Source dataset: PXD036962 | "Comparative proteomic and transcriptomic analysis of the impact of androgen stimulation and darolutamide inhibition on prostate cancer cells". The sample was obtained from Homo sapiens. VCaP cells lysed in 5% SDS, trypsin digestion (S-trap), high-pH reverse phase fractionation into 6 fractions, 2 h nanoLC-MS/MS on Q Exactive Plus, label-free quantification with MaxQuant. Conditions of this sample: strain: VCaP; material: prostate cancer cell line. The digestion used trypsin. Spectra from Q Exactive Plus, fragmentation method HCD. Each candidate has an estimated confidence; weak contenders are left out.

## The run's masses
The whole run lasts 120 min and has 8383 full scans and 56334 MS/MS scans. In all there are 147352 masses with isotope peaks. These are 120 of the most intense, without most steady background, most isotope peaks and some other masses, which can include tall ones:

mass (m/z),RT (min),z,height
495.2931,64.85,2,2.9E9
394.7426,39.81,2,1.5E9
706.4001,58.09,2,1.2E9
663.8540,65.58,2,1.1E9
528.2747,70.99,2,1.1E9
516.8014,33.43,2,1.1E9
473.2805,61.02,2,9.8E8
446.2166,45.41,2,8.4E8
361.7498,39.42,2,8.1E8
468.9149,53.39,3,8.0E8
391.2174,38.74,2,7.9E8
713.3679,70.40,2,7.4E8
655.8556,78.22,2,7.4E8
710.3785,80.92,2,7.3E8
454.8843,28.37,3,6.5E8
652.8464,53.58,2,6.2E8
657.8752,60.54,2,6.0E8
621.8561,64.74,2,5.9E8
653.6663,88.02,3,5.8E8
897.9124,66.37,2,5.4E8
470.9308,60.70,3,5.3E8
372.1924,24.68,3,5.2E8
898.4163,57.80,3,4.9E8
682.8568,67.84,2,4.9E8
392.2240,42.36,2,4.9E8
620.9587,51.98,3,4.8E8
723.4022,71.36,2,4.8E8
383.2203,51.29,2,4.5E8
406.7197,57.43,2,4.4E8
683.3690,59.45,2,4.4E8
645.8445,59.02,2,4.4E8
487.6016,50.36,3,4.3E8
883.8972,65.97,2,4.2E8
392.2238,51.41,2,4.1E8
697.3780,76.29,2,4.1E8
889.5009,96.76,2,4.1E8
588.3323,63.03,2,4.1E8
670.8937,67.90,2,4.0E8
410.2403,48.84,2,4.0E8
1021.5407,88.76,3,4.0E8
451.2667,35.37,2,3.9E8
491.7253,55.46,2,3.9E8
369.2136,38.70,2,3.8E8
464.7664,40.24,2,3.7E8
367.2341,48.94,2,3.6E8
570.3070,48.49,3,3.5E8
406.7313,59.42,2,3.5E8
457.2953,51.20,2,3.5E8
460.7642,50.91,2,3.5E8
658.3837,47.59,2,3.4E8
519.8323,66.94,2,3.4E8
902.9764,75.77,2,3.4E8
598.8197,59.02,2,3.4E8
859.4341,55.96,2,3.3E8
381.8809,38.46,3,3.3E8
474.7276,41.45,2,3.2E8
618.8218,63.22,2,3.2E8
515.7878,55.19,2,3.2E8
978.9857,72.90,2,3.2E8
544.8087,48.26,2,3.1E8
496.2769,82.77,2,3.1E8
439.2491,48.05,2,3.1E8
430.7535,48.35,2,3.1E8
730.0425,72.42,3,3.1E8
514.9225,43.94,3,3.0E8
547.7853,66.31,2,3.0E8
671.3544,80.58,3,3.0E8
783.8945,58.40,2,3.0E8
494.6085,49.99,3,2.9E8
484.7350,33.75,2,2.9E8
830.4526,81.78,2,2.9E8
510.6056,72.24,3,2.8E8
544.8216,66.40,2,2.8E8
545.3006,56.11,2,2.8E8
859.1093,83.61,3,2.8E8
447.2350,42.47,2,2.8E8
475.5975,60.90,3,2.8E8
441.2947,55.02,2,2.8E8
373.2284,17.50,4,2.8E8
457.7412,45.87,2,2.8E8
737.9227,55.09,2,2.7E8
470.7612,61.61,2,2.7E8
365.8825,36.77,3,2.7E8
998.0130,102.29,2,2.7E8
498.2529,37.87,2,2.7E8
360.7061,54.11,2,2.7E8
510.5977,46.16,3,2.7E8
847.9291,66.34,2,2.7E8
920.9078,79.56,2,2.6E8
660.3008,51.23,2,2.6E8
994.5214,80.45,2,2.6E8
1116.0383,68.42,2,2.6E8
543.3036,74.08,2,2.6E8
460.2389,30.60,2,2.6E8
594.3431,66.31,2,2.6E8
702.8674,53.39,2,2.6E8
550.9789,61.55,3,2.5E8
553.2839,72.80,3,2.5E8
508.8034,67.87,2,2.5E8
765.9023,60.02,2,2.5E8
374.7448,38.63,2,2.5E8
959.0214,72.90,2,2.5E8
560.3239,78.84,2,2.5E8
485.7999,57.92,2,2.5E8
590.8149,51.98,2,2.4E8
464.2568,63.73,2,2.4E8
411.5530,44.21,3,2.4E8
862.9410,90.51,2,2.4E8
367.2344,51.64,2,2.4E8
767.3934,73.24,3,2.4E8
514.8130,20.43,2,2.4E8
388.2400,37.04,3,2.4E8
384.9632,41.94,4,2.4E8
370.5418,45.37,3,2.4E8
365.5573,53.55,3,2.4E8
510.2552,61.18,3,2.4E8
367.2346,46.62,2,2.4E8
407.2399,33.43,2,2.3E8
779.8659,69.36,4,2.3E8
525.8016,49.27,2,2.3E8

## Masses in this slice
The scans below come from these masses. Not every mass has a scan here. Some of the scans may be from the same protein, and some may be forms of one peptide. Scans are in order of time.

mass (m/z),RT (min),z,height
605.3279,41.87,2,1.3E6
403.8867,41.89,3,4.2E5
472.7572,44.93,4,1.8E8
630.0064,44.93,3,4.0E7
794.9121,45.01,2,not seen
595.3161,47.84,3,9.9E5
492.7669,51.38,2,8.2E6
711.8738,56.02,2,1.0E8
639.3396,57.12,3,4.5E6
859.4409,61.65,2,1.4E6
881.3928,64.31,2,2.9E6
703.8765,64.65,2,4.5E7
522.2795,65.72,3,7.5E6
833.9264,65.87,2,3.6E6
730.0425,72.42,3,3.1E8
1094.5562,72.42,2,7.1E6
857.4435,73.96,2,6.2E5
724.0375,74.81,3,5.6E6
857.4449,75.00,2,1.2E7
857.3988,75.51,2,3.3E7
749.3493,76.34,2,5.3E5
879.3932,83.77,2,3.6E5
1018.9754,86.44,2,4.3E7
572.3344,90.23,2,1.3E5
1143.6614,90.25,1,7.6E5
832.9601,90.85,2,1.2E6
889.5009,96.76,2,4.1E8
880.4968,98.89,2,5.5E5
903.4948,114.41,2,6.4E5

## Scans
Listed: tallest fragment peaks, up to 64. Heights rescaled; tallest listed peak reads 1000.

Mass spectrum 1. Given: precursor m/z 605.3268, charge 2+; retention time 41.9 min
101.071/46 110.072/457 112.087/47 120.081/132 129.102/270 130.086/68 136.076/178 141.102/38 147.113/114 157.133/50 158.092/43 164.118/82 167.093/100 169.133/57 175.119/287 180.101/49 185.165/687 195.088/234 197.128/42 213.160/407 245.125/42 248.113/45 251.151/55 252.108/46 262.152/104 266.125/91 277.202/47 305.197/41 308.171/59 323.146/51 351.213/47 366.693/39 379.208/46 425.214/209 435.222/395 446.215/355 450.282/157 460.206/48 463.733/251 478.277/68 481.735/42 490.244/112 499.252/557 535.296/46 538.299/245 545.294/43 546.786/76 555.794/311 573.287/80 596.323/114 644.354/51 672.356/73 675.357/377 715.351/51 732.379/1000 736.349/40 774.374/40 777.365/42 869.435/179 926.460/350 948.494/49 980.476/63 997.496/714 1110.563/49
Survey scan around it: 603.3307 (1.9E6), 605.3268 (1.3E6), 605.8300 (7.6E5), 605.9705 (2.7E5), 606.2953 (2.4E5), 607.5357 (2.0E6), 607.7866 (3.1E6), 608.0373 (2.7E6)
Annotated peaks: 175.119 y1, 262.152 y2, 425.214 y3, 538.299 y4, 675.357 y5, 732.379 y6, 366.693 y6(2+), 869.435 y7, 435.222 y7(2+), 926.460 y8, 463.733 y8(2+), 997.496 y9, 499.252 y9(2+), 555.794 y10(2+), 213.160 b2, 478.277 b5, 535.296 b6, 672.356 b7, 158.092 y1-NH3, 245.125 y2-NH3, 715.351 y6-NH3, 980.476 y9-NH3, 490.244 y9-H2O(2+), 546.786 y10-H2O(2+), 185.165 a2, 450.282 a5, 596.323 p-H2O(2+), 167.093 int GH-CO, 195.088 int GH, 251.151 int HL, 252.108 int GHG, 266.125 int AGH, 308.171 int GHL, 323.146 int AGHG, 379.208 int LAGH, 110.072 immonium H, 112.087 immonium R-NH3, 136.076 immonium Y
Interpretation: VLAGHGHLYSR
Posterior probability: 99%
Competing matches: -
From: Fatty acid synthase (FASN, P49327)

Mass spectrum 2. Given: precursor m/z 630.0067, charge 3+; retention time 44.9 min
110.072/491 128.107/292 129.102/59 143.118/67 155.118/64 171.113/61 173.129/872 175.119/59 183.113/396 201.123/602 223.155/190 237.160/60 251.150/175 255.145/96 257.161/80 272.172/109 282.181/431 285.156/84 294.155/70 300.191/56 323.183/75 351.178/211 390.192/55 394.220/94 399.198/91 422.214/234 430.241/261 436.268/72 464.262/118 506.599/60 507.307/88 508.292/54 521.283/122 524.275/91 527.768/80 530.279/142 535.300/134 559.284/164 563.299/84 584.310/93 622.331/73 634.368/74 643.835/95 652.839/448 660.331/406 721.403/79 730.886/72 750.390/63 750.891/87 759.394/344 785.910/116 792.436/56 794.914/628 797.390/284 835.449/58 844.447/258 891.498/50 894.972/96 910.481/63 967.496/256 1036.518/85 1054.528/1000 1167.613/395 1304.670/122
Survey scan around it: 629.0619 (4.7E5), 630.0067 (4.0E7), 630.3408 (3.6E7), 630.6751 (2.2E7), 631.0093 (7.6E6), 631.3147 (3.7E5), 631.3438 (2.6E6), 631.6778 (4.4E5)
Annotated peaks: 175.119 y1, 272.172 y2, 430.241 y4, 559.284 y5, 660.331 y6, 797.390 y7, 399.198 y7(2+), 910.481 y8, 967.496 y9, 1054.528 y10, 527.768 y10(2+), 1167.613 y11, 584.310 y11(2+), 1304.670 y12, 652.839 y12(2+), 730.886 y14(2+), 759.394 y15(2+), 794.914 y16(2+), 530.279 y16(3+), 844.447 y17(2+), 563.299 y17(3+), 894.972 y18(2+), 201.123 b2, 300.191 b3, 721.403 b8, 255.145 y2-NH3, 390.192 y7-H2O(2+), 1036.518 y10-H2O, 643.835 y12-H2O(2+), 750.390 y15-H2O(2+), 785.910 y16-H2O(2+), 835.449 y17-H2O(2+), 183.113 b2-H2O, 282.181 b3-H2O, 173.129 a2, 143.118 int VA-CO, 171.113 int VA, 223.155 int HI-CO, 251.150 int HI, 285.156 int VAGG, 294.155 int GVH, 351.178 int GGVH, 110.072 immonium H, 750.891 y15-H2O(2+) M+1
Interpretation: VTVAGGVHISGLHTESAPR
Posterior probability: 99%
Competing matches: -
From: Fatty acid synthase (FASN, P49327)

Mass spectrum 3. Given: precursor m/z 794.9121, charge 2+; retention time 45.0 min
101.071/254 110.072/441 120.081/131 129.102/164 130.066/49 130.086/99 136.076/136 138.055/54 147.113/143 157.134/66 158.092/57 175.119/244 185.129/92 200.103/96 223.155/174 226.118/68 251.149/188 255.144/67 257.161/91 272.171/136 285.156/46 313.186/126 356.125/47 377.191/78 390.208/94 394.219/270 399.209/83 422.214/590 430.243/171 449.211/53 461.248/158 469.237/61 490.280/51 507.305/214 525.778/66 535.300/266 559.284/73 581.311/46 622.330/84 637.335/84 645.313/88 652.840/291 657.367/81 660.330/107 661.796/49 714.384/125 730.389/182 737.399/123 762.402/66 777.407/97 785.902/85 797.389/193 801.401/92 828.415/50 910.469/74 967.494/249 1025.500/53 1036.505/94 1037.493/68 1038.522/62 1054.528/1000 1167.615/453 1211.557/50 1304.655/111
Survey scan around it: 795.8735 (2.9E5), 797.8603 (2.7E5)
Compared with scan 2, the neutral mass is about 299.19 Da lighter. Shared peaks include that scan's y6, y7, y8, y9, y10, y11, y12 and y12(2+). Moved by the same mass: scan 2's b8 to 422.214 (b5 here).
Annotated peaks: 175.119 y1, 272.171 y2, 430.243 y4, 559.284 y5, 660.330 y6, 797.389 y7, 910.469 y8, 967.494 y9, 1054.528 y10, 1167.615 y11, 1304.655 y12, 652.840 y12(2+), 285.156 b4, 422.214 b5, 535.300 b6, 622.330 b7, 255.144 y2-NH3, 1036.505 y10-H2O, 1037.493 y10-NH3, 101.071 a2, 158.092 a3, 257.161 a4, 394.219 a5, 507.305 a6, 785.902 p-H2O(2+), 223.155 int HI-CO, 251.149 int HI, 110.072 immonium H
Interpretation: AGGVHISGLHTESAPR
Posterior probability: 99%
Competing matches: -
From: Fatty acid synthase (FASN, P49327)

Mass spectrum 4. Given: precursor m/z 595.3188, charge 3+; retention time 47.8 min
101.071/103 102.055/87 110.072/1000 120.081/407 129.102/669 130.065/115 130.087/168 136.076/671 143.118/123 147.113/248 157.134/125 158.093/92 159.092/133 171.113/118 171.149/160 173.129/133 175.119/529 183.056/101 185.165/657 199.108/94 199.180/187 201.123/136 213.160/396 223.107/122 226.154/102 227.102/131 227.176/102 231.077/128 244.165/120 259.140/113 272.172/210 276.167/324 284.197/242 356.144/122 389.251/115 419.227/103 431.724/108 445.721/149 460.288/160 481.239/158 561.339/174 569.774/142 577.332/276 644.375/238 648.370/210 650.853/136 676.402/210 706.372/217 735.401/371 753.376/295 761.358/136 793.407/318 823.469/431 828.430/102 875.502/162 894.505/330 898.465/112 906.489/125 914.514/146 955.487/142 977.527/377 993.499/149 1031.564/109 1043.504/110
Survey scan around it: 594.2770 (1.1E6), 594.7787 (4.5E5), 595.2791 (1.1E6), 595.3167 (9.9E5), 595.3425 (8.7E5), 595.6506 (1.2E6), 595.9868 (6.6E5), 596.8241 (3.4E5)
Annotated peaks: 175.119 y1, 276.167 y2, 389.251 y3, 577.332 y5, 676.402 y6, 823.469 y7, 894.505 y8, 1031.564 y9, 650.853 y12(2+), 828.430 y15(2+), 226.154 b2, 753.376 b7, 445.721 b8(2+), 481.239 b9(2+), 158.093 y1-NH3, 259.140 y2-NH3, 706.372 y13-H2O(2+), 356.144 int PEE, 102.055 immonium E, 110.072 immonium H, 120.081 immonium F
Interpretation: KPEEPTAHAFVSTLTR
Posterior probability: 99%
Competing matches: -
From: Fatty acid synthase (FASN, P49327)

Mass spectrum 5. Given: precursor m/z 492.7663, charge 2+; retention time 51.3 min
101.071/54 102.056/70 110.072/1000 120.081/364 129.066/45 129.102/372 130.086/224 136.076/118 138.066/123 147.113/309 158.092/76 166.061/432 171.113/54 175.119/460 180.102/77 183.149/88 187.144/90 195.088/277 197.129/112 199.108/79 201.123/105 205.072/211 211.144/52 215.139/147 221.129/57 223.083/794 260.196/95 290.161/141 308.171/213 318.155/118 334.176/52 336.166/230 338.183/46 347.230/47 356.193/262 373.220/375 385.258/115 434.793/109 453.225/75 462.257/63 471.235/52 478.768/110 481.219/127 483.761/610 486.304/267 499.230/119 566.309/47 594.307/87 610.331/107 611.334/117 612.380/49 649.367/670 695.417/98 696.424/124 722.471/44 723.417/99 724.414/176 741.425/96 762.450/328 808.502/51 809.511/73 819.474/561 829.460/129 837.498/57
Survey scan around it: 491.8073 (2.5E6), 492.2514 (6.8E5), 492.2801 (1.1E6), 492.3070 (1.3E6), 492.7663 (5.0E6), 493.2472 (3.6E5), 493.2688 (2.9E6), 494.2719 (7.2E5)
Annotated peaks: 175.119 y1, 373.220 y3, 486.304 y4, 649.367 y5, 762.450 y6, 819.474 y7, 166.061 b1, 223.083 b2, 336.166 b3, 499.230 b4, 158.092 y1-NH3, 356.193 y3-NH3, 205.072 b2-H2O, 318.155 b3-H2O, 481.219 b4-H2O, 594.307 b5-H2O, 138.066 a1, 195.088 a2, 308.171 a3, 471.235 a4, 483.761 p-H2O(2+), 171.113 int GL, 183.149 int LP-CO, 199.108 int PT, 211.144 int LP, 334.176 int GLY, 110.072 immonium H, 136.076 immonium Y
Interpretation: [+27.9949]-HGLYLPTR
Posterior probability: 90%
Competing matches: -
From: Fatty acid synthase (FASN, P49327)

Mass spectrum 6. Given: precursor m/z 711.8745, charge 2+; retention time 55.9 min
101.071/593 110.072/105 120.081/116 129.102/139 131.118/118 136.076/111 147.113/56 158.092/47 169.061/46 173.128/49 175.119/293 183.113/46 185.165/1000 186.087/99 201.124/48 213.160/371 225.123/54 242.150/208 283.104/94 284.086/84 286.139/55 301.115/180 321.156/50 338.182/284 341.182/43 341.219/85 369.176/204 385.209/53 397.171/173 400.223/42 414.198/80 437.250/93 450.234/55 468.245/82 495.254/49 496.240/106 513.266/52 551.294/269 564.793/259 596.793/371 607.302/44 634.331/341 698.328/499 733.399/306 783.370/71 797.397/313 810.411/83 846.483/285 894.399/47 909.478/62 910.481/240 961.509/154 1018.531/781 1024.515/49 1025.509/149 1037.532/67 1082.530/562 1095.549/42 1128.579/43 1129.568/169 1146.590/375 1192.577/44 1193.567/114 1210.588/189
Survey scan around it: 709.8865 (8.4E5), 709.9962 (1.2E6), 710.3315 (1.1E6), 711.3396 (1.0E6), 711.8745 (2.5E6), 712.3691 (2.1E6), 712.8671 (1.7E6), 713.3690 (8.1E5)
Annotated peaks: 175.119 y1, 338.182 y2, 437.250 y3, 551.294 y4, 698.328 y5, 797.397 y6, 910.481 y7, 1025.509 y8, 1082.530 y9, 1210.588 y10, 213.160 b2, 341.219 b3, 513.266 b5, 158.092 y1-NH3, 321.156 y2-NH3, 634.331 y5-CH4SO, 733.399 y6-CH4SO, 846.483 y7-CH4SO, 961.509 y8-CH4SO, 1018.531 y9-CH4SO, 1146.590 y10-CH4SO, 1192.577 y10-H2O, 1193.567 y10-NH3, 596.793 y10-H2O(2+), 495.254 b5-H2O, 496.240 b5-NH3, 185.165 a2, 186.087 int QG, 242.150 int LQ, 286.139 int GDL, 301.115 int QGD, 385.209 int GDLV, 414.198 int LQGD, 101.071 immonium Q, 136.076 immonium Y
Interpretation: VLQGDLVM[+15.9949]NVYR
Posterior probability: 99%
Competing matches: -
From: Fatty acid synthase (FASN, P49327)

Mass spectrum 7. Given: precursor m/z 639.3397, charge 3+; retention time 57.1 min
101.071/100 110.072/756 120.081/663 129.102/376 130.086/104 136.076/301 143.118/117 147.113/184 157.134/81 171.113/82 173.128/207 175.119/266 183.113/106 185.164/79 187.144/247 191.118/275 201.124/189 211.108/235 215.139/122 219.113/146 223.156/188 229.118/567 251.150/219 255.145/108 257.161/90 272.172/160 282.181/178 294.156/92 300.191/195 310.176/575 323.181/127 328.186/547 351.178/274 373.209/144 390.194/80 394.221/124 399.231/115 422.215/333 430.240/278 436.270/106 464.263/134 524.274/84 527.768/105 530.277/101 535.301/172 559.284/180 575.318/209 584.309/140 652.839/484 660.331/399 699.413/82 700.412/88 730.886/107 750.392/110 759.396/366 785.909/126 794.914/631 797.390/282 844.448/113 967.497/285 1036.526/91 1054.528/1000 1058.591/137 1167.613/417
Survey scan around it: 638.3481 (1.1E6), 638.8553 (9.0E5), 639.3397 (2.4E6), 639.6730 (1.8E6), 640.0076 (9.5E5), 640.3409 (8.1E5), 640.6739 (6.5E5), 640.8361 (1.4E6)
Compared with scan 2, this peptide measures about 28.00 Da heavier. The peaks in common include scan 2's y11, y11(2+), y12(2+), y14(2+), y15(2+), y16(2+), y16(3+) and y17(2+). Moved by the same mass: that scan's b2 to 229.118, b3 to 328.186.
Annotated peaks: 175.119 y1, 272.172 y2, 430.240 y4, 559.284 y5, 660.331 y6, 797.390 y7, 967.497 y9, 1054.528 y10, 527.768 y10(2+), 1167.613 y11, 584.309 y11(2+), 652.839 y12(2+), 730.886 y14(2+), 759.396 y15(2+), 794.914 y16(2+), 530.277 y16(3+), 844.448 y17(2+), 229.118 b2, 328.186 b3, 255.145 y2-NH3, 390.194 y7-H2O(2+), 1036.526 y10-H2O, 750.392 y15-H2O(2+), 785.909 y16-H2O(2+), 211.108 b2-H2O, 310.176 b3-H2O, 201.124 a2, 300.191 a3, 143.118 int VA-CO, 171.113 int VA, 223.156 int HI-CO, 251.150 int HI, 294.156 int GVH, 351.178 int GGVH, 110.072 immonium H
Interpretation: [+27.9949]-VTVAGGVHISGLHTESAPR
Posterior probability: 85%
Competing matches: -
From: Fatty acid synthase (FASN, P49327)

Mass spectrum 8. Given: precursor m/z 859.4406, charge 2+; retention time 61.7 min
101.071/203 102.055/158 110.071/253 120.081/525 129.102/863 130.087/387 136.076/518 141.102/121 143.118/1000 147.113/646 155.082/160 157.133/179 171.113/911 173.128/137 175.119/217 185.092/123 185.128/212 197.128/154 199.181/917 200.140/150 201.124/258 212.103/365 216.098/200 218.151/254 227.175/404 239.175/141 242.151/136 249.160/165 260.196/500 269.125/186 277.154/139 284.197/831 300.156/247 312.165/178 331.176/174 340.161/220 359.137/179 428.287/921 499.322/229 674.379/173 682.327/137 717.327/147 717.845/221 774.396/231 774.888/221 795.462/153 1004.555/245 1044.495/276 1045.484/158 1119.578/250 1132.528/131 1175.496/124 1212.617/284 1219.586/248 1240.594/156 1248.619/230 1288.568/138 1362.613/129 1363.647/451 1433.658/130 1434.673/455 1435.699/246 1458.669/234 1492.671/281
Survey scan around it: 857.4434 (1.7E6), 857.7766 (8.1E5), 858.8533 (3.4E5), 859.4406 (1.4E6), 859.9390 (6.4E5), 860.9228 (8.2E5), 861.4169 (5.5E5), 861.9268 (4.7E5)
Annotated peaks: 147.113 y1, 260.196 y2, 674.379 y5, 1004.555 y8, 1119.578 y9, 1248.619 y10, 1363.647 y11, 682.327 y11(2+), 1434.673 y12, 717.845 y12(2+), 774.396 y13(2+), 171.113 b2, 284.197 b3, 1044.495 b10, 129.102 y1-H2O, 130.087 y1-NH3, 143.118 a2, 300.156 int LAD, 102.055 immonium E
Interpretation: GILADEDSSRPVW[+31.9898]LK
Posterior probability: 90%
Competing matches: -
From: Fatty acid synthase (FASN, P49327)

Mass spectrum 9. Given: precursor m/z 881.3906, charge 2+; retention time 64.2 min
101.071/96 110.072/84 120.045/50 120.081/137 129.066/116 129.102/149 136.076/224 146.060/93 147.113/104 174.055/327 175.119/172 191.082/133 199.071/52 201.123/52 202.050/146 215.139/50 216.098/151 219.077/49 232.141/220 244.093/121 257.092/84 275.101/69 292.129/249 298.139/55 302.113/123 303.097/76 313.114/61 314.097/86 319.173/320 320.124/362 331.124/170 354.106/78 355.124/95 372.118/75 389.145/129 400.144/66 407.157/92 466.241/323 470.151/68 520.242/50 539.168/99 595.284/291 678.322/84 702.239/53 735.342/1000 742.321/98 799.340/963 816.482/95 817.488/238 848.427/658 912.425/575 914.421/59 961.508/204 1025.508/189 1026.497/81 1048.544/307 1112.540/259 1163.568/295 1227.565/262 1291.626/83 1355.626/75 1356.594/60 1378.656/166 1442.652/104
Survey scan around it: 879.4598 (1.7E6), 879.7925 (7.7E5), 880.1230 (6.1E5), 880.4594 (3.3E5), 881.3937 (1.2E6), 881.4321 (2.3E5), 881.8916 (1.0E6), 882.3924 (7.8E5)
Annotated peaks: 175.119 y1, 232.141 y2, 319.173 y3, 466.241 y4, 595.284 y5, 742.321 y6, 799.340 y7, 912.425 y8, 1025.508 y9, 1112.540 y10, 1227.565 y11, 1355.626 y12, 678.322 y12(2+), 1442.652 y13, 320.124 b2, 407.157 b3, 735.342 y7-CH4SO, 848.427 y8-CH4SO, 961.508 y9-CH4SO, 1048.544 y10-CH4SO, 1163.568 y11-CH4SO, 1291.626 y12-CH4SO, 1378.656 y13-CH4SO, 302.113 b2-H2O, 389.145 b3-H2O, 191.082 a1, 292.129 a2, 201.123 int SL, 216.098 int SQ, 244.093 int QD, 313.114 int SQD-H2O, 331.124 int SQD, 101.071 immonium Q, 120.081 immonium F
Interpretation: W[+31.9898]TSQDSLLGM[+15.9949]EFSGR
Posterior probability: 90%
Competing matches: -
From: Fatty acid synthase (FASN, P49327)

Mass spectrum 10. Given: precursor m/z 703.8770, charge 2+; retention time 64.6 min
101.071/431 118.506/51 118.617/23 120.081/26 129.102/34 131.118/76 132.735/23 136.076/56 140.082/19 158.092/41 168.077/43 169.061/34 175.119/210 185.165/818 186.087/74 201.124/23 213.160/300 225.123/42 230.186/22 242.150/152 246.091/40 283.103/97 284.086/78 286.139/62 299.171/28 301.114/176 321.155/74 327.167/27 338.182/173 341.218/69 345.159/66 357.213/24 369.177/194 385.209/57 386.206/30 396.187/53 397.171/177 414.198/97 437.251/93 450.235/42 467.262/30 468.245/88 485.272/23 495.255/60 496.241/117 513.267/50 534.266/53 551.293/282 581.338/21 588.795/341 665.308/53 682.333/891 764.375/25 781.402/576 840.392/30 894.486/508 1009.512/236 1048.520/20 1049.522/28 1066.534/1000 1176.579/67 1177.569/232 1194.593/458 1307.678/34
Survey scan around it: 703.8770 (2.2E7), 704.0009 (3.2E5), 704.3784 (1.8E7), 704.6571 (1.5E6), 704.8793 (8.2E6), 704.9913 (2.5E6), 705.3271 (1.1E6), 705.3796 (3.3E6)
Relative to scan 6, the neutral mass is about 16.00 Da lighter. The peaks in common include scan 6's b2, b3, b5, y1, y2, y3 and y4. Shifted by that mass: that scan's y5 to 682.333, y6 to 781.402, y7 to 894.486, y8 to 1009.512, y9 to 1066.534.
Annotated peaks: 175.119 y1, 338.182 y2, 437.251 y3, 551.293 y4, 682.333 y5, 781.402 y6, 894.486 y7, 1009.512 y8, 1066.534 y9, 1194.593 y10, 1307.678 y11, 213.160 b2, 341.218 b3, 513.267 b5, 158.092 y1-NH3, 321.155 y2-NH3, 534.266 y4-NH3, 665.308 y5-NH3, 764.375 y6-NH3, 1048.520 y9-H2O, 1176.579 y10-H2O, 1177.569 y10-NH3, 588.795 y10-H2O(2+), 495.255 b5-H2O, 496.241 b5-NH3, 185.165 a2, 485.272 a5, 186.087 int QG, 242.150 int LQ, 246.091 int MN, 286.139 int GDL, 299.171 int LQG, 301.114 int QGD, 345.159 int VMN, 385.209 int GDLV, 414.198 int LQGD, 101.071 immonium Q, 136.076 immonium Y
Interpretation: VLQGDLVMNVYR
Posterior probability: 99%
Competing matches: -
From: Fatty acid synthase (FASN, P49327)

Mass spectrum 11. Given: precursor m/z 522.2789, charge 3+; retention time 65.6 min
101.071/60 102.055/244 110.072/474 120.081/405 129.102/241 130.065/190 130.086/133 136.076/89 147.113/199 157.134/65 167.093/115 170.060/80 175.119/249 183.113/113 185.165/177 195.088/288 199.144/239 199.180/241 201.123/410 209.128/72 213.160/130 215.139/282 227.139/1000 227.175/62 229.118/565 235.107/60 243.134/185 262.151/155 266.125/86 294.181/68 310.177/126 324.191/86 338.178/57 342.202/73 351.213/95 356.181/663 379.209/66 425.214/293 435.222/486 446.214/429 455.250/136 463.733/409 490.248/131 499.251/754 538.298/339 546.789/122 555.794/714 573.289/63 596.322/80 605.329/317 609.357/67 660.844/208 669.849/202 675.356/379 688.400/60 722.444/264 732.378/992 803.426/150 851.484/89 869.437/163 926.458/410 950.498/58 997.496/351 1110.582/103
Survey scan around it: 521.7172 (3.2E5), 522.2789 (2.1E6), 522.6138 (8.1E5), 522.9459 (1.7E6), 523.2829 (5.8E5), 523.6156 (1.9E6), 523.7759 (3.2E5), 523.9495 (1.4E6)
Against scan 1, the neutral mass is about 355.18 Da heavier. Recurring here: scan 1's y6, y7, y7(2+), y8, y8(2+), y9, y9(2+) and y10(2+).
Annotated peaks: 175.119 y1, 262.151 y2, 425.214 y3, 538.298 y4, 675.356 y5, 732.378 y6, 869.437 y7, 435.222 y7(2+), 926.458 y8, 463.733 y8(2+), 997.496 y9, 499.251 y9(2+), 1110.582 y10, 555.794 y10(2+), 605.329 y11(2+), 669.849 y12(2+), 227.139 b2, 356.181 b3, 455.250 b4, 490.248 y9-H2O(2+), 546.789 y10-H2O(2+), 596.322 y11-H2O(2+), 660.844 y12-H2O(2+), 209.128 b2-H2O, 199.144 a2, 167.093 int GH-CO, 185.165 int VL-CO, 195.088 int GH, 201.123 int VE-CO, 213.160 int VL, 229.118 int VE, 266.125 int AGH, 324.191 int EVL-H2O, 342.202 int EVL, 379.209 int LAGH, 102.055 immonium E, 110.072 immonium H, 136.076 immonium Y
Interpretation: [+27.9949]-VVEVLAGHGHLYSR
Posterior probability: 80%
Competing matches: -
From: Fatty acid synthase (FASN, P49327), if the peptide is right

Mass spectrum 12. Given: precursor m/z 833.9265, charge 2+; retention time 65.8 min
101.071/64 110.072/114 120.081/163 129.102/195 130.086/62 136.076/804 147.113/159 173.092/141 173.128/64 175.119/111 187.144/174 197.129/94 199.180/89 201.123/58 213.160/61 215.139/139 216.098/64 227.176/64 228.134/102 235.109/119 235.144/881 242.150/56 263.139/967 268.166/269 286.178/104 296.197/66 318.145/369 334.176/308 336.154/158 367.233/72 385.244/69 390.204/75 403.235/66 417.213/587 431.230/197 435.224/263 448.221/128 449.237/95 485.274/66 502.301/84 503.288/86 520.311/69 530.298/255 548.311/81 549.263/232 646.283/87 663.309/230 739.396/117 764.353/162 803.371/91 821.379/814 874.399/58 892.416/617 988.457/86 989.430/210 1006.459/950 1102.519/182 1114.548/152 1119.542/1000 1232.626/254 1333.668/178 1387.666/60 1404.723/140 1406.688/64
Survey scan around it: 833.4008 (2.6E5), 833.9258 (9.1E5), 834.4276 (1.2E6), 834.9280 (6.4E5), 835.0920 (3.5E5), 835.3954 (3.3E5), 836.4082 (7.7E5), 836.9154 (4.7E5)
Annotated peaks: 147.113 y1, 448.221 y4, 549.263 y5, 663.309 y6, 764.353 y7, 821.379 y8, 892.416 y9, 1006.459 y10, 1119.542 y11, 1232.626 y12, 1333.668 y13, 1404.723 y14, 263.139 b2, 334.176 b3, 435.224 b4, 548.311 b5, 129.102 y1-H2O, 130.086 y1-NH3, 646.283 y6-NH3, 803.371 y8-H2O, 874.399 y9-H2O, 988.457 y10-H2O, 989.430 y10-NH3, 1102.519 y11-NH3, 417.213 b4-H2O, 530.298 b5-H2O, 235.144 a2, 520.311 a5, 173.092 int AT, 187.144 int TI-CO, 197.129 int TI-H2O, 199.180 int IL-CO, 215.139 int TI, 216.098 int TN, 227.176 int IL, 228.134 int LN, 235.109 int YA, 268.166 int ATI-H2O, 286.178 int ATI, 318.145 int YAT-H2O, 336.154 int YAT, 449.237 int YATI, 120.081 immonium F, 136.076 immonium Y
Interpretation: VYATILNAGTNTD[-18.0106]GFK
Posterior probability: 85%
Competing matches: -
From: Fatty acid synthase (FASN, P49327)

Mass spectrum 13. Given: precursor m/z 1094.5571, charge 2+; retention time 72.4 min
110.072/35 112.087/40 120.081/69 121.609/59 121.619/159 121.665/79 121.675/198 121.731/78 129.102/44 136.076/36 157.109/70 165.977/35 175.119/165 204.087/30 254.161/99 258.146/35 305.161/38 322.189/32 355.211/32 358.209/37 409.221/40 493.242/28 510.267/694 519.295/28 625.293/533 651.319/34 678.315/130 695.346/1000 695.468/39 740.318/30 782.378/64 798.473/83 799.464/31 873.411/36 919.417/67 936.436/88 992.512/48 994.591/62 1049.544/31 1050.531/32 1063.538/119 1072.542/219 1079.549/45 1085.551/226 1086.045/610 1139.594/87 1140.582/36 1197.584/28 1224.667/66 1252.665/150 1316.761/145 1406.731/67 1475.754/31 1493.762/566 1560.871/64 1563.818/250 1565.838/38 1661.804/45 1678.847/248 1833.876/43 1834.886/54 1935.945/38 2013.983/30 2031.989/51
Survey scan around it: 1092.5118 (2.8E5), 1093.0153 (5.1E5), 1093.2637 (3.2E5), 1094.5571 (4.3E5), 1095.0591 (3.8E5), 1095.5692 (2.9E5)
Annotated peaks: 175.119 y1, 322.189 y2, 409.221 y3, 510.267 y4, 625.293 y5, 740.318 y6, 936.436 y8, 1049.544 y9, 1406.731 y12, 1493.762 y13, 1833.876 y16, 2031.989 y18, 254.161 b2, 355.211 b3, 695.346 b6, 782.378 b7, 992.512 b9, 1139.594 b10, 1252.665 b11, 1563.818 b14, 1678.847 b15, 2013.983 b18, 157.109 y1-H2O, 305.161 y2-NH3, 493.242 y4-NH3, 919.417 y8-NH3, 1475.754 y13-H2O, 678.315 b6-NH3, 1661.804 b15-NH3, 1224.667 a11, 1085.551 p-H2O(2+), 1086.045 p-NH3(2+), 358.209 int PIF, 112.087 immonium R-NH3, 120.081 immonium F, 1834.886 y16 M+1
Interpretation: RPTPQDSPIFLPVDDTSFR
Posterior probability: 99%
Competing matches: -
From: Fatty acid synthase (FASN, P49327)

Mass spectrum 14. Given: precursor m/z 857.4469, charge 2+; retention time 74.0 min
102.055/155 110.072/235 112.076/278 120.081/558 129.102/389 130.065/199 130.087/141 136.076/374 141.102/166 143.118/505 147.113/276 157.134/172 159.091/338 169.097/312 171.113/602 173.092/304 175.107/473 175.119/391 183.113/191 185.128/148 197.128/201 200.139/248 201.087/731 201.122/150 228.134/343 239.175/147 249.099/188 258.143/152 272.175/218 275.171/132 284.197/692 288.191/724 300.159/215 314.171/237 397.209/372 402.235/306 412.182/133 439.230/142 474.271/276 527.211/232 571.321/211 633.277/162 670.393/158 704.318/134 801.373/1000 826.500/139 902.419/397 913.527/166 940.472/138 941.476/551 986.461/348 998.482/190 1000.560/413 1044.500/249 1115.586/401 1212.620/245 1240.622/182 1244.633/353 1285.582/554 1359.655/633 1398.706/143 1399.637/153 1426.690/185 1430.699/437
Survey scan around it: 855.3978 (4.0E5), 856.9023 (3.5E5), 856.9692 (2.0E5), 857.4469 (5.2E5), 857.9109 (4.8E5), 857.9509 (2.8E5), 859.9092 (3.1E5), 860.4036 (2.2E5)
Annotated peaks: no assignments
Interpretation: no reliable match

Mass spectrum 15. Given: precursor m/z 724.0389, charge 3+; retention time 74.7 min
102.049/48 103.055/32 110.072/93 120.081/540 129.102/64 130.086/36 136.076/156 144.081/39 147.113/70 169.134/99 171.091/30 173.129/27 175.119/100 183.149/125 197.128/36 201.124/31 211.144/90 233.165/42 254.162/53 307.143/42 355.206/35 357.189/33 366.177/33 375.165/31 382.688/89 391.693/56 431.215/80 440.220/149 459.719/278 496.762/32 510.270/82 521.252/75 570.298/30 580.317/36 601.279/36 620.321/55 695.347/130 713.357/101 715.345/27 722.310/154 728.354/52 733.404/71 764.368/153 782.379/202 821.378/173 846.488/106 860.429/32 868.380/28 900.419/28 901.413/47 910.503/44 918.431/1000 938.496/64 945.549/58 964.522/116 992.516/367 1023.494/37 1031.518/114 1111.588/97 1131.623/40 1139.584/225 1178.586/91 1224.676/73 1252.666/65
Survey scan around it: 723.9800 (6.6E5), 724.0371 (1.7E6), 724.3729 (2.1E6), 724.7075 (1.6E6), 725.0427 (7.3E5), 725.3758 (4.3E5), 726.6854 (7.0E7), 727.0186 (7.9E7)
Annotated peaks: 175.119 y1, 510.270 y4, 722.310 y6, 821.378 y7, 918.431 y8, 459.719 y8(2+), 1031.518 y9, 1178.586 y10, 254.162 b2, 355.206 b3, 580.317 b5, 695.347 b6, 782.379 b7, 391.693 b7(2+), 440.220 b8(2+), 992.516 b9, 496.762 b9(2+), 1139.584 b10, 570.298 b10(2+), 1252.666 b11, 900.419 y8-H2O, 901.413 y8-NH3, 764.368 b7-H2O, 382.688 b7-H2O(2+), 431.215 b8-H2O(2+), 964.522 a9, 1111.588 a10, 1224.676 a11, 169.134 int PV-CO, 183.149 int PI-CO, 197.128 int PV, 211.144 int PI, 120.081 immonium F
Interpretation: RPTPQDSPIFLPVDD[-18.0106]TSFR
Posterior probability: 45%
Competing matches: RPTPQDSPIFLPVD[-18.0106]DTSFR, 45%
Positional isomers that this scan does not fully resolve.
From: Fatty acid synthase (FASN, P49327)

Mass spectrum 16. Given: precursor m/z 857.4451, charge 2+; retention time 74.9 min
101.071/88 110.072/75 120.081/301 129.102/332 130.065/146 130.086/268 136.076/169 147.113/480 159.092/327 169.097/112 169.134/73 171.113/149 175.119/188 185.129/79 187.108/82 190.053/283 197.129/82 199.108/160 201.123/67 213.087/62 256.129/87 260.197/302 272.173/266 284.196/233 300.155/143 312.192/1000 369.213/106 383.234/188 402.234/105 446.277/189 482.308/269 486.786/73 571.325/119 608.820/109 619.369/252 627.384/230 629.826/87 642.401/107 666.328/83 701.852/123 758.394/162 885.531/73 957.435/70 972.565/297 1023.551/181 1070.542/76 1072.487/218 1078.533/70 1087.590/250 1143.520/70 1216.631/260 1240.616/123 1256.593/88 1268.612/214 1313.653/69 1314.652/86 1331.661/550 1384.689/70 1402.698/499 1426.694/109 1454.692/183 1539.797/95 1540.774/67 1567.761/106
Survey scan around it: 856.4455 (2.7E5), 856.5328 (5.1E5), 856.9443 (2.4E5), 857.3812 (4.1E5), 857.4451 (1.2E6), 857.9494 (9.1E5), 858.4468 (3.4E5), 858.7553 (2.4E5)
Annotated peaks: 147.113 y1, 260.197 y2, 446.277 y3, 642.401 y5, 885.531 y7, 972.565 y8, 486.786 y8(2+), 1087.590 y9, 1216.631 y10, 608.820 y10(2+), 1331.661 y11, 666.328 y11(2+), 1402.698 y12, 701.852 y12(2+), 758.394 y13(2+), 199.108 b2, 312.192 b3, 383.234 b4, 1072.487 b10, 1268.612 b12, 1454.692 b13, 129.102 y1-H2O, 130.086 y1-NH3, 1313.653 y11-H2O, 1384.689 y12-H2O, 171.113 a2, 284.196 a3, 1240.616 a12, 1426.694 a13, 169.134 int PV-CO, 185.129 int LA, 197.129 int PV, 300.155 int LAD, 159.092 immonium W, 1314.652 y11-H2O M+1
Interpretation: [+27.9949]-GILADEDSSRPVWLK
Posterior probability: 85%
Competing matches: -
From: Fatty acid synthase (FASN, P49327)

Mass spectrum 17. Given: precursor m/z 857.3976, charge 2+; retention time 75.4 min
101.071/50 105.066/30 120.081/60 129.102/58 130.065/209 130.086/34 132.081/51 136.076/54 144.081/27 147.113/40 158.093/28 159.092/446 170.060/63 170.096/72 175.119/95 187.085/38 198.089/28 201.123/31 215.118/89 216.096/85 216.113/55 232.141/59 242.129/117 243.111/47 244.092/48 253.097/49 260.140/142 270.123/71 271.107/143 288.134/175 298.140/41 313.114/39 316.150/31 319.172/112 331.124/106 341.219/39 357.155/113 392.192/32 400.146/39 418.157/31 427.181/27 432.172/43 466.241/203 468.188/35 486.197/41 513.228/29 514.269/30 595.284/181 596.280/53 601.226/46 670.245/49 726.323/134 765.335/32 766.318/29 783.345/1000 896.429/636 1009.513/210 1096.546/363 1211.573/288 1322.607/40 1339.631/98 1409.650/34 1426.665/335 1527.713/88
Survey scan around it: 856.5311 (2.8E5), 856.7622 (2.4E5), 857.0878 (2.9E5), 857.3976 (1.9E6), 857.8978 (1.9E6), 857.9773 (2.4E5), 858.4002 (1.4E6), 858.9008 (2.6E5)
Relative to scan 9, the neutral mass is about 47.99 Da lighter. Shared peaks include scan 9's y1, y2, y3, y4 and y5.
Annotated peaks: 175.119 y1, 232.141 y2, 319.172 y3, 466.241 y4, 595.284 y5, 726.323 y6, 783.345 y7, 896.429 y8, 1009.513 y9, 1096.546 y10, 1211.573 y11, 1339.631 y12, 1426.665 y13, 1527.713 y14, 288.134 b2, 158.093 y1-NH3, 765.335 y7-H2O, 766.318 y7-NH3, 1322.607 y12-NH3, 270.123 b2-H2O, 357.155 b3-H2O, 486.197 b4-NH3, 601.226 b5-NH3, 260.140 a2, 198.089 int SQ-H2O, 201.123 int SL, 216.096 int SQ, 244.092 int QD, 298.140 int DSL-H2O, 313.114 int SQD-H2O, 316.150 int DSL, 331.124 int SQD, 418.157 int SQDS, 432.172 int TSQD, 101.071 immonium Q, 120.081 immonium F, 159.092 immonium W
Interpretation: WTSQDSLLGMEFSGR
Posterior probability: 99%
Competing matches: -
From: Fatty acid synthase (FASN, P49327)

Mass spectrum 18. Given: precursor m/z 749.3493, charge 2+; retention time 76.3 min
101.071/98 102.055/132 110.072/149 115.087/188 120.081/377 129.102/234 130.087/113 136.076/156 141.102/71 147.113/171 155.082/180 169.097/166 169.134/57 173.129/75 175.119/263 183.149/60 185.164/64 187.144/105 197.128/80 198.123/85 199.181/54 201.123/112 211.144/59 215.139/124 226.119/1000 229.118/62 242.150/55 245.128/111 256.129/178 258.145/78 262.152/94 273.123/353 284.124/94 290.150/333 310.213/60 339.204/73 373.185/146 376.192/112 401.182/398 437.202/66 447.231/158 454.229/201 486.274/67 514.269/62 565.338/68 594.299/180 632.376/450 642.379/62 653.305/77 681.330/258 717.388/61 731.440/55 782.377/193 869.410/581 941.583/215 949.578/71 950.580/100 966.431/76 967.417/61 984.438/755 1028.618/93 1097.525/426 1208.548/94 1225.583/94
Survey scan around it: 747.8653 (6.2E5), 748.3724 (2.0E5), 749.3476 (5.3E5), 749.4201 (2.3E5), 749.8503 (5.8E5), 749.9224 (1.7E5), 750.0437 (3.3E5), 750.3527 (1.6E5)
Annotated peaks: 175.119 y1, 262.152 y2, 376.192 y3, 447.231 y4, 594.299 y5, 681.330 y6, 782.377 y7, 869.410 y8, 984.438 y9, 1097.525 y10, 1225.583 y11, 273.123 b2, 401.182 b3, 514.269 b4, 966.431 y9-H2O, 967.417 y9-NH3, 1208.548 y11-NH3, 653.305 y12-NH3(2+), 245.128 a2, 373.185 a3, 486.274 a4, 198.123 int PQ-CO, 201.123 int LD-CO, 226.119 int PQ, 229.118 int LD, 242.150 int QL, 339.204 int PQL, 454.229 int PQLD, 101.071 immonium Q, 120.081 immonium F
Interpretation: [+27.9949]-FPQLDSTSFANSR
Posterior probability: 85%
Competing matches: -
From: Fatty acid synthase (FASN, P49327)

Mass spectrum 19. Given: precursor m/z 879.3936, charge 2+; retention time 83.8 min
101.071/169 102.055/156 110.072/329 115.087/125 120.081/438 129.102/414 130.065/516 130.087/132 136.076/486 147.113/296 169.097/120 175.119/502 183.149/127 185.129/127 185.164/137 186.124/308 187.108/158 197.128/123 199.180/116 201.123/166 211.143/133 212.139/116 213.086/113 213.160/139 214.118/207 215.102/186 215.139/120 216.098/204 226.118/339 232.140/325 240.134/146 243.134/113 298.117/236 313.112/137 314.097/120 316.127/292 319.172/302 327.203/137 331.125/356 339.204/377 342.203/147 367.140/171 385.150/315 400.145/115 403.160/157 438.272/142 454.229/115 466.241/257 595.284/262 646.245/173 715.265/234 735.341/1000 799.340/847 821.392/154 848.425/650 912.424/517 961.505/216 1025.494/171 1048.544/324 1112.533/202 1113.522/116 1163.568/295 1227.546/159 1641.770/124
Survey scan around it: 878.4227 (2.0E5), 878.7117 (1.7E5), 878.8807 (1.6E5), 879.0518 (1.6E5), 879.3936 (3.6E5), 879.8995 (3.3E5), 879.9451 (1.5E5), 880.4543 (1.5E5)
Relative to scan 9, this peptide measures about 3.99 Da lighter. Shared peaks include that scan's y2, y3, y4, y5, y7, y8, y9 and y10. Shifted by that mass: that scan's b2 to 316.127, b3 to 403.160.
Annotated peaks: 175.119 y1, 232.140 y2, 319.172 y3, 466.241 y4, 595.284 y5, 799.340 y7, 912.424 y8, 1025.494 y9, 1112.533 y10, 316.127 b2, 403.160 b3, 646.245 b5, 735.341 y7-CH4SO, 848.425 y8-CH4SO, 961.505 y9-CH4SO, 1048.544 y10-CH4SO, 1163.568 y11-CH4SO, 298.117 b2-H2O, 385.150 b3-H2O, 715.265 b6-H2O, 313.112 int SQD-H2O, 331.125 int SQD, 101.071 immonium Q, 102.055 immonium E, 120.081 immonium F
Interpretation: [+27.9949]-WTSQDSLLGM[+15.9949]EFSGR
Posterior probability: 90%
Competing matches: -
From: Fatty acid synthase (FASN, P49327)

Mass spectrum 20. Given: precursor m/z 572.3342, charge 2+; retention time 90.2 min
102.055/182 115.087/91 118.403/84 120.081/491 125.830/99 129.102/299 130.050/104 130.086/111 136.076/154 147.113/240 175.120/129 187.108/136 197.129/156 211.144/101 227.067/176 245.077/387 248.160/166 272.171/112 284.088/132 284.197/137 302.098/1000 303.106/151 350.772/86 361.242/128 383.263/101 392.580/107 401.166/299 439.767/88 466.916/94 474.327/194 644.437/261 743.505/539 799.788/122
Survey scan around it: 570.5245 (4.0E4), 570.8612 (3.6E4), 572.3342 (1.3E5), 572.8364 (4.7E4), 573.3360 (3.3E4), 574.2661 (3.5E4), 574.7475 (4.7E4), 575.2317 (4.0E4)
Annotated peaks: 147.113 y1, 248.160 y2, 361.242 y3, 474.327 y4, 644.437 y6, 743.505 y7, 245.077 b2, 302.098 b3, 401.166 b4, 129.102 y1-H2O, 130.086 y1-NH3, 227.067 b2-H2O, 284.088 b3-H2O, 284.197 int AVL, 383.263 int VAVL, 102.055 immonium E
Interpretation: [+27.9949]-SEGVVAVLLTK
Posterior probability: 85%
Competing matches: -
From: Fatty acid synthase (FASN, P49327)

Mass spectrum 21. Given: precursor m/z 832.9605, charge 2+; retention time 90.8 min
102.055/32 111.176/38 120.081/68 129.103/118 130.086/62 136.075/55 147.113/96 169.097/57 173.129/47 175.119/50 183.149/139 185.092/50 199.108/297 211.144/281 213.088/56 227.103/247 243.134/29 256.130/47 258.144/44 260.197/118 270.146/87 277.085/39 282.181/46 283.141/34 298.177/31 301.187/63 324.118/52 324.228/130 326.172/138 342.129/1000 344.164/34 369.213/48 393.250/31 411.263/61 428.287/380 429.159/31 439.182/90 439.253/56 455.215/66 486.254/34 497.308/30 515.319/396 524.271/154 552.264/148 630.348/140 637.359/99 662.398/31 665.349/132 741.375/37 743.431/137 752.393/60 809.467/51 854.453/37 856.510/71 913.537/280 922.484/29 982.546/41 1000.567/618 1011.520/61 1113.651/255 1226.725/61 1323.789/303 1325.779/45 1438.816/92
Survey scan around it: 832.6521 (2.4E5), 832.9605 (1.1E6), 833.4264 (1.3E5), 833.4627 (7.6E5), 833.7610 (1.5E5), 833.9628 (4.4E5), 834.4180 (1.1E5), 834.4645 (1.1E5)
Annotated peaks: 147.113 y1, 260.197 y2, 428.287 y4, 515.319 y5, 630.348 y6, 743.431 y7, 856.510 y8, 913.537 y9, 1000.567 y10, 1113.651 y11, 1226.725 y12, 1323.789 y13, 662.398 y13(2+), 1438.816 y14, 227.103 b2, 342.129 b3, 439.182 b4, 552.264 b5, 665.349 b6, 922.484 b9, 129.103 y1-H2O, 130.086 y1-NH3, 411.263 y4-NH3, 497.308 y5-H2O, 324.118 b3-H2O, 199.108 a2, 524.271 a5, 637.359 a6, 169.097 int PA, 183.149 int PL-CO, 185.092 int SP, 211.144 int PL, 213.088 int DP, 256.130 int SPA, 258.144 int LSG, 282.181 int PAL, 324.228 int PLL, 326.172 int DPL, 369.213 int SPAL, 439.253 int DPLL, 455.215 int EDPL, 102.055 immonium E
Interpretation: PEDPLLSGLLDSPALK
Posterior probability: 99%
Competing matches: -
From: Fatty acid synthase (FASN, P49327)

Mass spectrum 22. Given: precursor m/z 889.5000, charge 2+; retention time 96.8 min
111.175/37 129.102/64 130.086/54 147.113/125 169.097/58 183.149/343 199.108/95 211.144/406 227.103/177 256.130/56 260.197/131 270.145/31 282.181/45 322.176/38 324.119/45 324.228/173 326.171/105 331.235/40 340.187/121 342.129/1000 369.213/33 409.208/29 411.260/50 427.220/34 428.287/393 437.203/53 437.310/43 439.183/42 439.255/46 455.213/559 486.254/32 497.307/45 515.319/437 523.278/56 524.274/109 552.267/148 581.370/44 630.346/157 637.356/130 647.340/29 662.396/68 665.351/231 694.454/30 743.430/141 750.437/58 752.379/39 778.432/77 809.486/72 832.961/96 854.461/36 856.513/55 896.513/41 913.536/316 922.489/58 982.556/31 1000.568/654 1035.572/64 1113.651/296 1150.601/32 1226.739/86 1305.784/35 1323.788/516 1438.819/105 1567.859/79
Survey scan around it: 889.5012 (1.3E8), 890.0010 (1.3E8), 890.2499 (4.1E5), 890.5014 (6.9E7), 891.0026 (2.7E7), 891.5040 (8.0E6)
Against scan 21, the neutral mass is about 113.08 Da heavier. Recurring here: scan 21's y8, y9, y10, y11, y12, y13, y13(2+) and y14. Moved by the same mass: scan 21's b2 to 340.187 (b3 here), b3 to 455.213 (b4 here), b4 to 552.267 (b5 here), b5 to 665.351 (b6 here), b6 to 778.432 (b7 here).
Annotated peaks: 147.113 y1, 260.197 y2, 331.235 y3, 428.287 y4, 515.319 y5, 630.346 y6, 743.430 y7, 856.513 y8, 913.536 y9, 1000.568 y10, 1113.651 y11, 1226.739 y12, 1323.788 y13, 662.396 y13(2+), 1438.819 y14, 1567.859 y15, 832.961 y16(2+), 211.144 b2, 340.187 b3, 455.213 b4, 552.267 b5, 665.351 b6, 778.432 b7, 922.489 b9, 1035.572 b10, 129.102 y1-H2O, 130.086 y1-NH3, 411.260 y4-NH3, 497.307 y5-H2O, 896.513 y9-NH3, 982.556 y10-H2O, 1305.784 y13-H2O, 322.176 b3-H2O, 437.203 b4-H2O, 647.340 b6-H2O, 183.149 a2, 427.220 a4, 524.274 a5, 637.356 a6, 750.437 a7, 169.097 int PA, 199.108 int PE-CO, 227.103 int PE, 256.130 int SPA, 282.181 int PAL, 324.119 int PED-H2O, 324.228 int PLL, 326.171 int DPL, 342.129 int PED, 369.213 int SPAL, 439.183 int PEDP, 439.255 int DPLL
Interpretation: LPEDPLLSGLLDSPALK
Posterior probability: 99%
Competing matches: -
From: Fatty acid synthase (FASN, P49327)

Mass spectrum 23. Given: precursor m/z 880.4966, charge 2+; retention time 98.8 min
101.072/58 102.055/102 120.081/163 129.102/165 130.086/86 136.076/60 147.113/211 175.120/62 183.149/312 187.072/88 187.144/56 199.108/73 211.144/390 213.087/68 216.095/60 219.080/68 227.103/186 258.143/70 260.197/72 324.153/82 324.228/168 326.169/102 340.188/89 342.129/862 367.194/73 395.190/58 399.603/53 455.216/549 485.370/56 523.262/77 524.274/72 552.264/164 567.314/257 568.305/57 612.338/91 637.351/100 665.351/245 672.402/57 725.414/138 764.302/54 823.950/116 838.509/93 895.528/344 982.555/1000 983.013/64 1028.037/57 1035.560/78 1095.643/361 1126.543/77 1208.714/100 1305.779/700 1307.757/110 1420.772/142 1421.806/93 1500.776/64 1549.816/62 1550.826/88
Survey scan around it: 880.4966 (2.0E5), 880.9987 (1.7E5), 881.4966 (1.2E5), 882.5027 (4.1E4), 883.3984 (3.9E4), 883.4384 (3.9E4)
Compared with scan 22, the neutral mass is about 18.01 Da lighter. The peaks in common include scan 22's b2, b3, b4, b5, b6, b10, y1 and y2. Moved by the same mass: that scan's y6 to 612.338, y7 to 725.414, y8 to 838.509, y9 to 895.528, y10 to 982.555.
Annotated peaks: 147.113 y1, 260.197 y2, 612.338 y6, 725.414 y7, 838.509 y8, 895.528 y9, 982.555 y10, 1095.643 y11, 1208.714 y12, 1305.779 y13, 823.950 y16(2+), 211.144 b2, 340.188 b3, 455.216 b4, 552.264 b5, 665.351 b6, 1035.560 b10, 1500.776 b15, 129.102 y1-H2O, 130.086 y1-NH3, 183.149 a2, 524.274 a5, 199.108 int PE-CO, 213.087 int DP, 227.103 int PE, 258.143 int LSG, 324.228 int PLL, 326.169 int DPL, 342.129 int PED, 395.190 int LD[-18.0106]SP, 102.055 immonium E
Interpretation: LPEDPLLSGLLD[-18.0106]SPALK
Posterior probability: 75%
Competing matches: LPEDPLLSGLLDS[-18.0106]PALK, 10%
Positional isomers that this scan does not fully resolve.
From: Fatty acid synthase (FASN, P49327)

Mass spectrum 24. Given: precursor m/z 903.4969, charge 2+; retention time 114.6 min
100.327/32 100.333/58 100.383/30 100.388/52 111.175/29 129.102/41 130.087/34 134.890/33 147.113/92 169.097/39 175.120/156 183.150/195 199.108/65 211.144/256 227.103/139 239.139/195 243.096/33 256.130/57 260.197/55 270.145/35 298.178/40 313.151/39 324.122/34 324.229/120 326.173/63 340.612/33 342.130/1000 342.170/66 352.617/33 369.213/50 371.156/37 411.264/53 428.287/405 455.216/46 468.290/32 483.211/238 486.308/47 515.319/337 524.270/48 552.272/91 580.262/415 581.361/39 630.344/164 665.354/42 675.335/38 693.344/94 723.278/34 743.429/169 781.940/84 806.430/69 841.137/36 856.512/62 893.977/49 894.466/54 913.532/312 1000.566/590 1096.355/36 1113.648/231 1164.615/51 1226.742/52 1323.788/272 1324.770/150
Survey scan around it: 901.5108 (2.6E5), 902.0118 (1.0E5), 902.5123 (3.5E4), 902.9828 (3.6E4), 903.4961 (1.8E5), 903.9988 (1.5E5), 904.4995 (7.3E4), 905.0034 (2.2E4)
Relative to scan 22, this peptide measures about 27.99 Da heavier. Recurring here: scan 22's y6, y7, y8, y9, y10, y11, y12 and y13. Moved by the same mass: scan 22's b2 to 239.139, b4 to 483.211, b5 to 580.262, b6 to 693.344, b7 to 806.430.
Annotated peaks: 147.113 y1, 260.197 y2, 428.287 y4, 515.319 y5, 630.344 y6, 743.429 y7, 856.512 y8, 913.532 y9, 1000.566 y10, 1113.648 y11, 1226.742 y12, 1323.788 y13, 239.139 b2, 483.211 b4, 580.262 b5, 693.344 b6, 806.430 b7, 129.102 y1-H2O, 130.087 y1-NH3, 411.264 y4-NH3, 675.335 b6-H2O, 211.144 a2, 455.216 a4, 665.354 a6, 169.097 int PA, 199.108 int PE-CO, 227.103 int PE, 256.130 int SPA, 324.229 int PLL, 326.173 int DPL, 342.130 int PED, 369.213 int SPAL, 371.156 int DSPA, 581.361 int PLLSGL
Interpretation: [+27.9949]-LPEDPLLSGLLDSPALK
Posterior probability: 85%
Competing matches: -
From: Fatty acid synthase (FASN, P49327)

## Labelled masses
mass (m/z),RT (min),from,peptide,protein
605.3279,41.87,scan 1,VLAGHGHLYSR,FASN
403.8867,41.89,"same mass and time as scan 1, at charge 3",VLAGHGHLYSR,FASN
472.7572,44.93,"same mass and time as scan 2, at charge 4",VTVAGGVHISGLHTESAPR,FASN
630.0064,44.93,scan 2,VTVAGGVHISGLHTESAPR,FASN
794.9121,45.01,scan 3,AGGVHISGLHTESAPR,FASN
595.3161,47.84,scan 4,KPEEPTAHAFVSTLTR,FASN
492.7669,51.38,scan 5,[+27.9949]-HGLYLPTR,FASN
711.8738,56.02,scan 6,VLQGDLVM[+15.9949]NVYR,FASN
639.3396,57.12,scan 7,[+27.9949]-VTVAGGVHISGLHTESAPR,FASN
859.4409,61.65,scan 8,GILADEDSSRPVW[+31.9898]LK,FASN
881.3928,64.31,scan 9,W[+31.9898]TSQDSLLGM[+15.9949]EFSGR,FASN
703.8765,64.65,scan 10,VLQGDLVMNVYR,FASN
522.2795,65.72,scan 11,[+27.9949]-VVEVLAGHGHLYSR (uncertain),"FASN, if the peptide is right"
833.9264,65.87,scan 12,VYATILNAGTNTD[-18.0106]GFK,FASN
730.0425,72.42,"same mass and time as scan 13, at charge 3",RPTPQDSPIFLPVDDTSFR,FASN
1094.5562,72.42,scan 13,RPTPQDSPIFLPVDDTSFR,FASN
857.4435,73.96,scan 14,unknown,-
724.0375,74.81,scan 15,RPTPQDSPIFLPVDD[-18.0106]TSFR (site uncertain),FASN
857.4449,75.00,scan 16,[+27.9949]-GILADEDSSRPVWLK,FASN
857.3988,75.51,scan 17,WTSQDSLLGMEFSGR,FASN
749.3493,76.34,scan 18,[+27.9949]-FPQLDSTSFANSR,FASN
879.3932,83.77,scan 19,[+27.9949]-WTSQDSLLGM[+15.9949]EFSGR,FASN
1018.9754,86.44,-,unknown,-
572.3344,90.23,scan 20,[+27.9949]-SEGVVAVLLTK,FASN
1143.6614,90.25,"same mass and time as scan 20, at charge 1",[+27.9949]-SEGVVAVLLTK,FASN
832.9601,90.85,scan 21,PEDPLLSGLLDSPALK,FASN
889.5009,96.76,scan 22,LPEDPLLSGLLDSPALK,FASN
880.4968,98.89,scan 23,LPEDPLLSGLLD[-18.0106]SPALK (site uncertain),FASN
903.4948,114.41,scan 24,[+27.9949]-LPEDPLLSGLLDSPALK,FASN

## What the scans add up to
- Scans 1, 2, 3, 4, 5, 6, 7, 8, 9, 10, 12, 13, 15, 16, 17, 18, 19, 20, 21, 22, 23 and 24: 14 peptides of Fatty acid synthase (FASN, P49327). These scans cover residues 225-235, 242-257, 1044-1051, 1086-1104, 1209-1225, 1245-1255, 1405-1423, 1430-1444, 1496-1507, 1523-1538, 1592-1606 and 1712-1724 of its 2511 residues. Scan 11 may belong here too.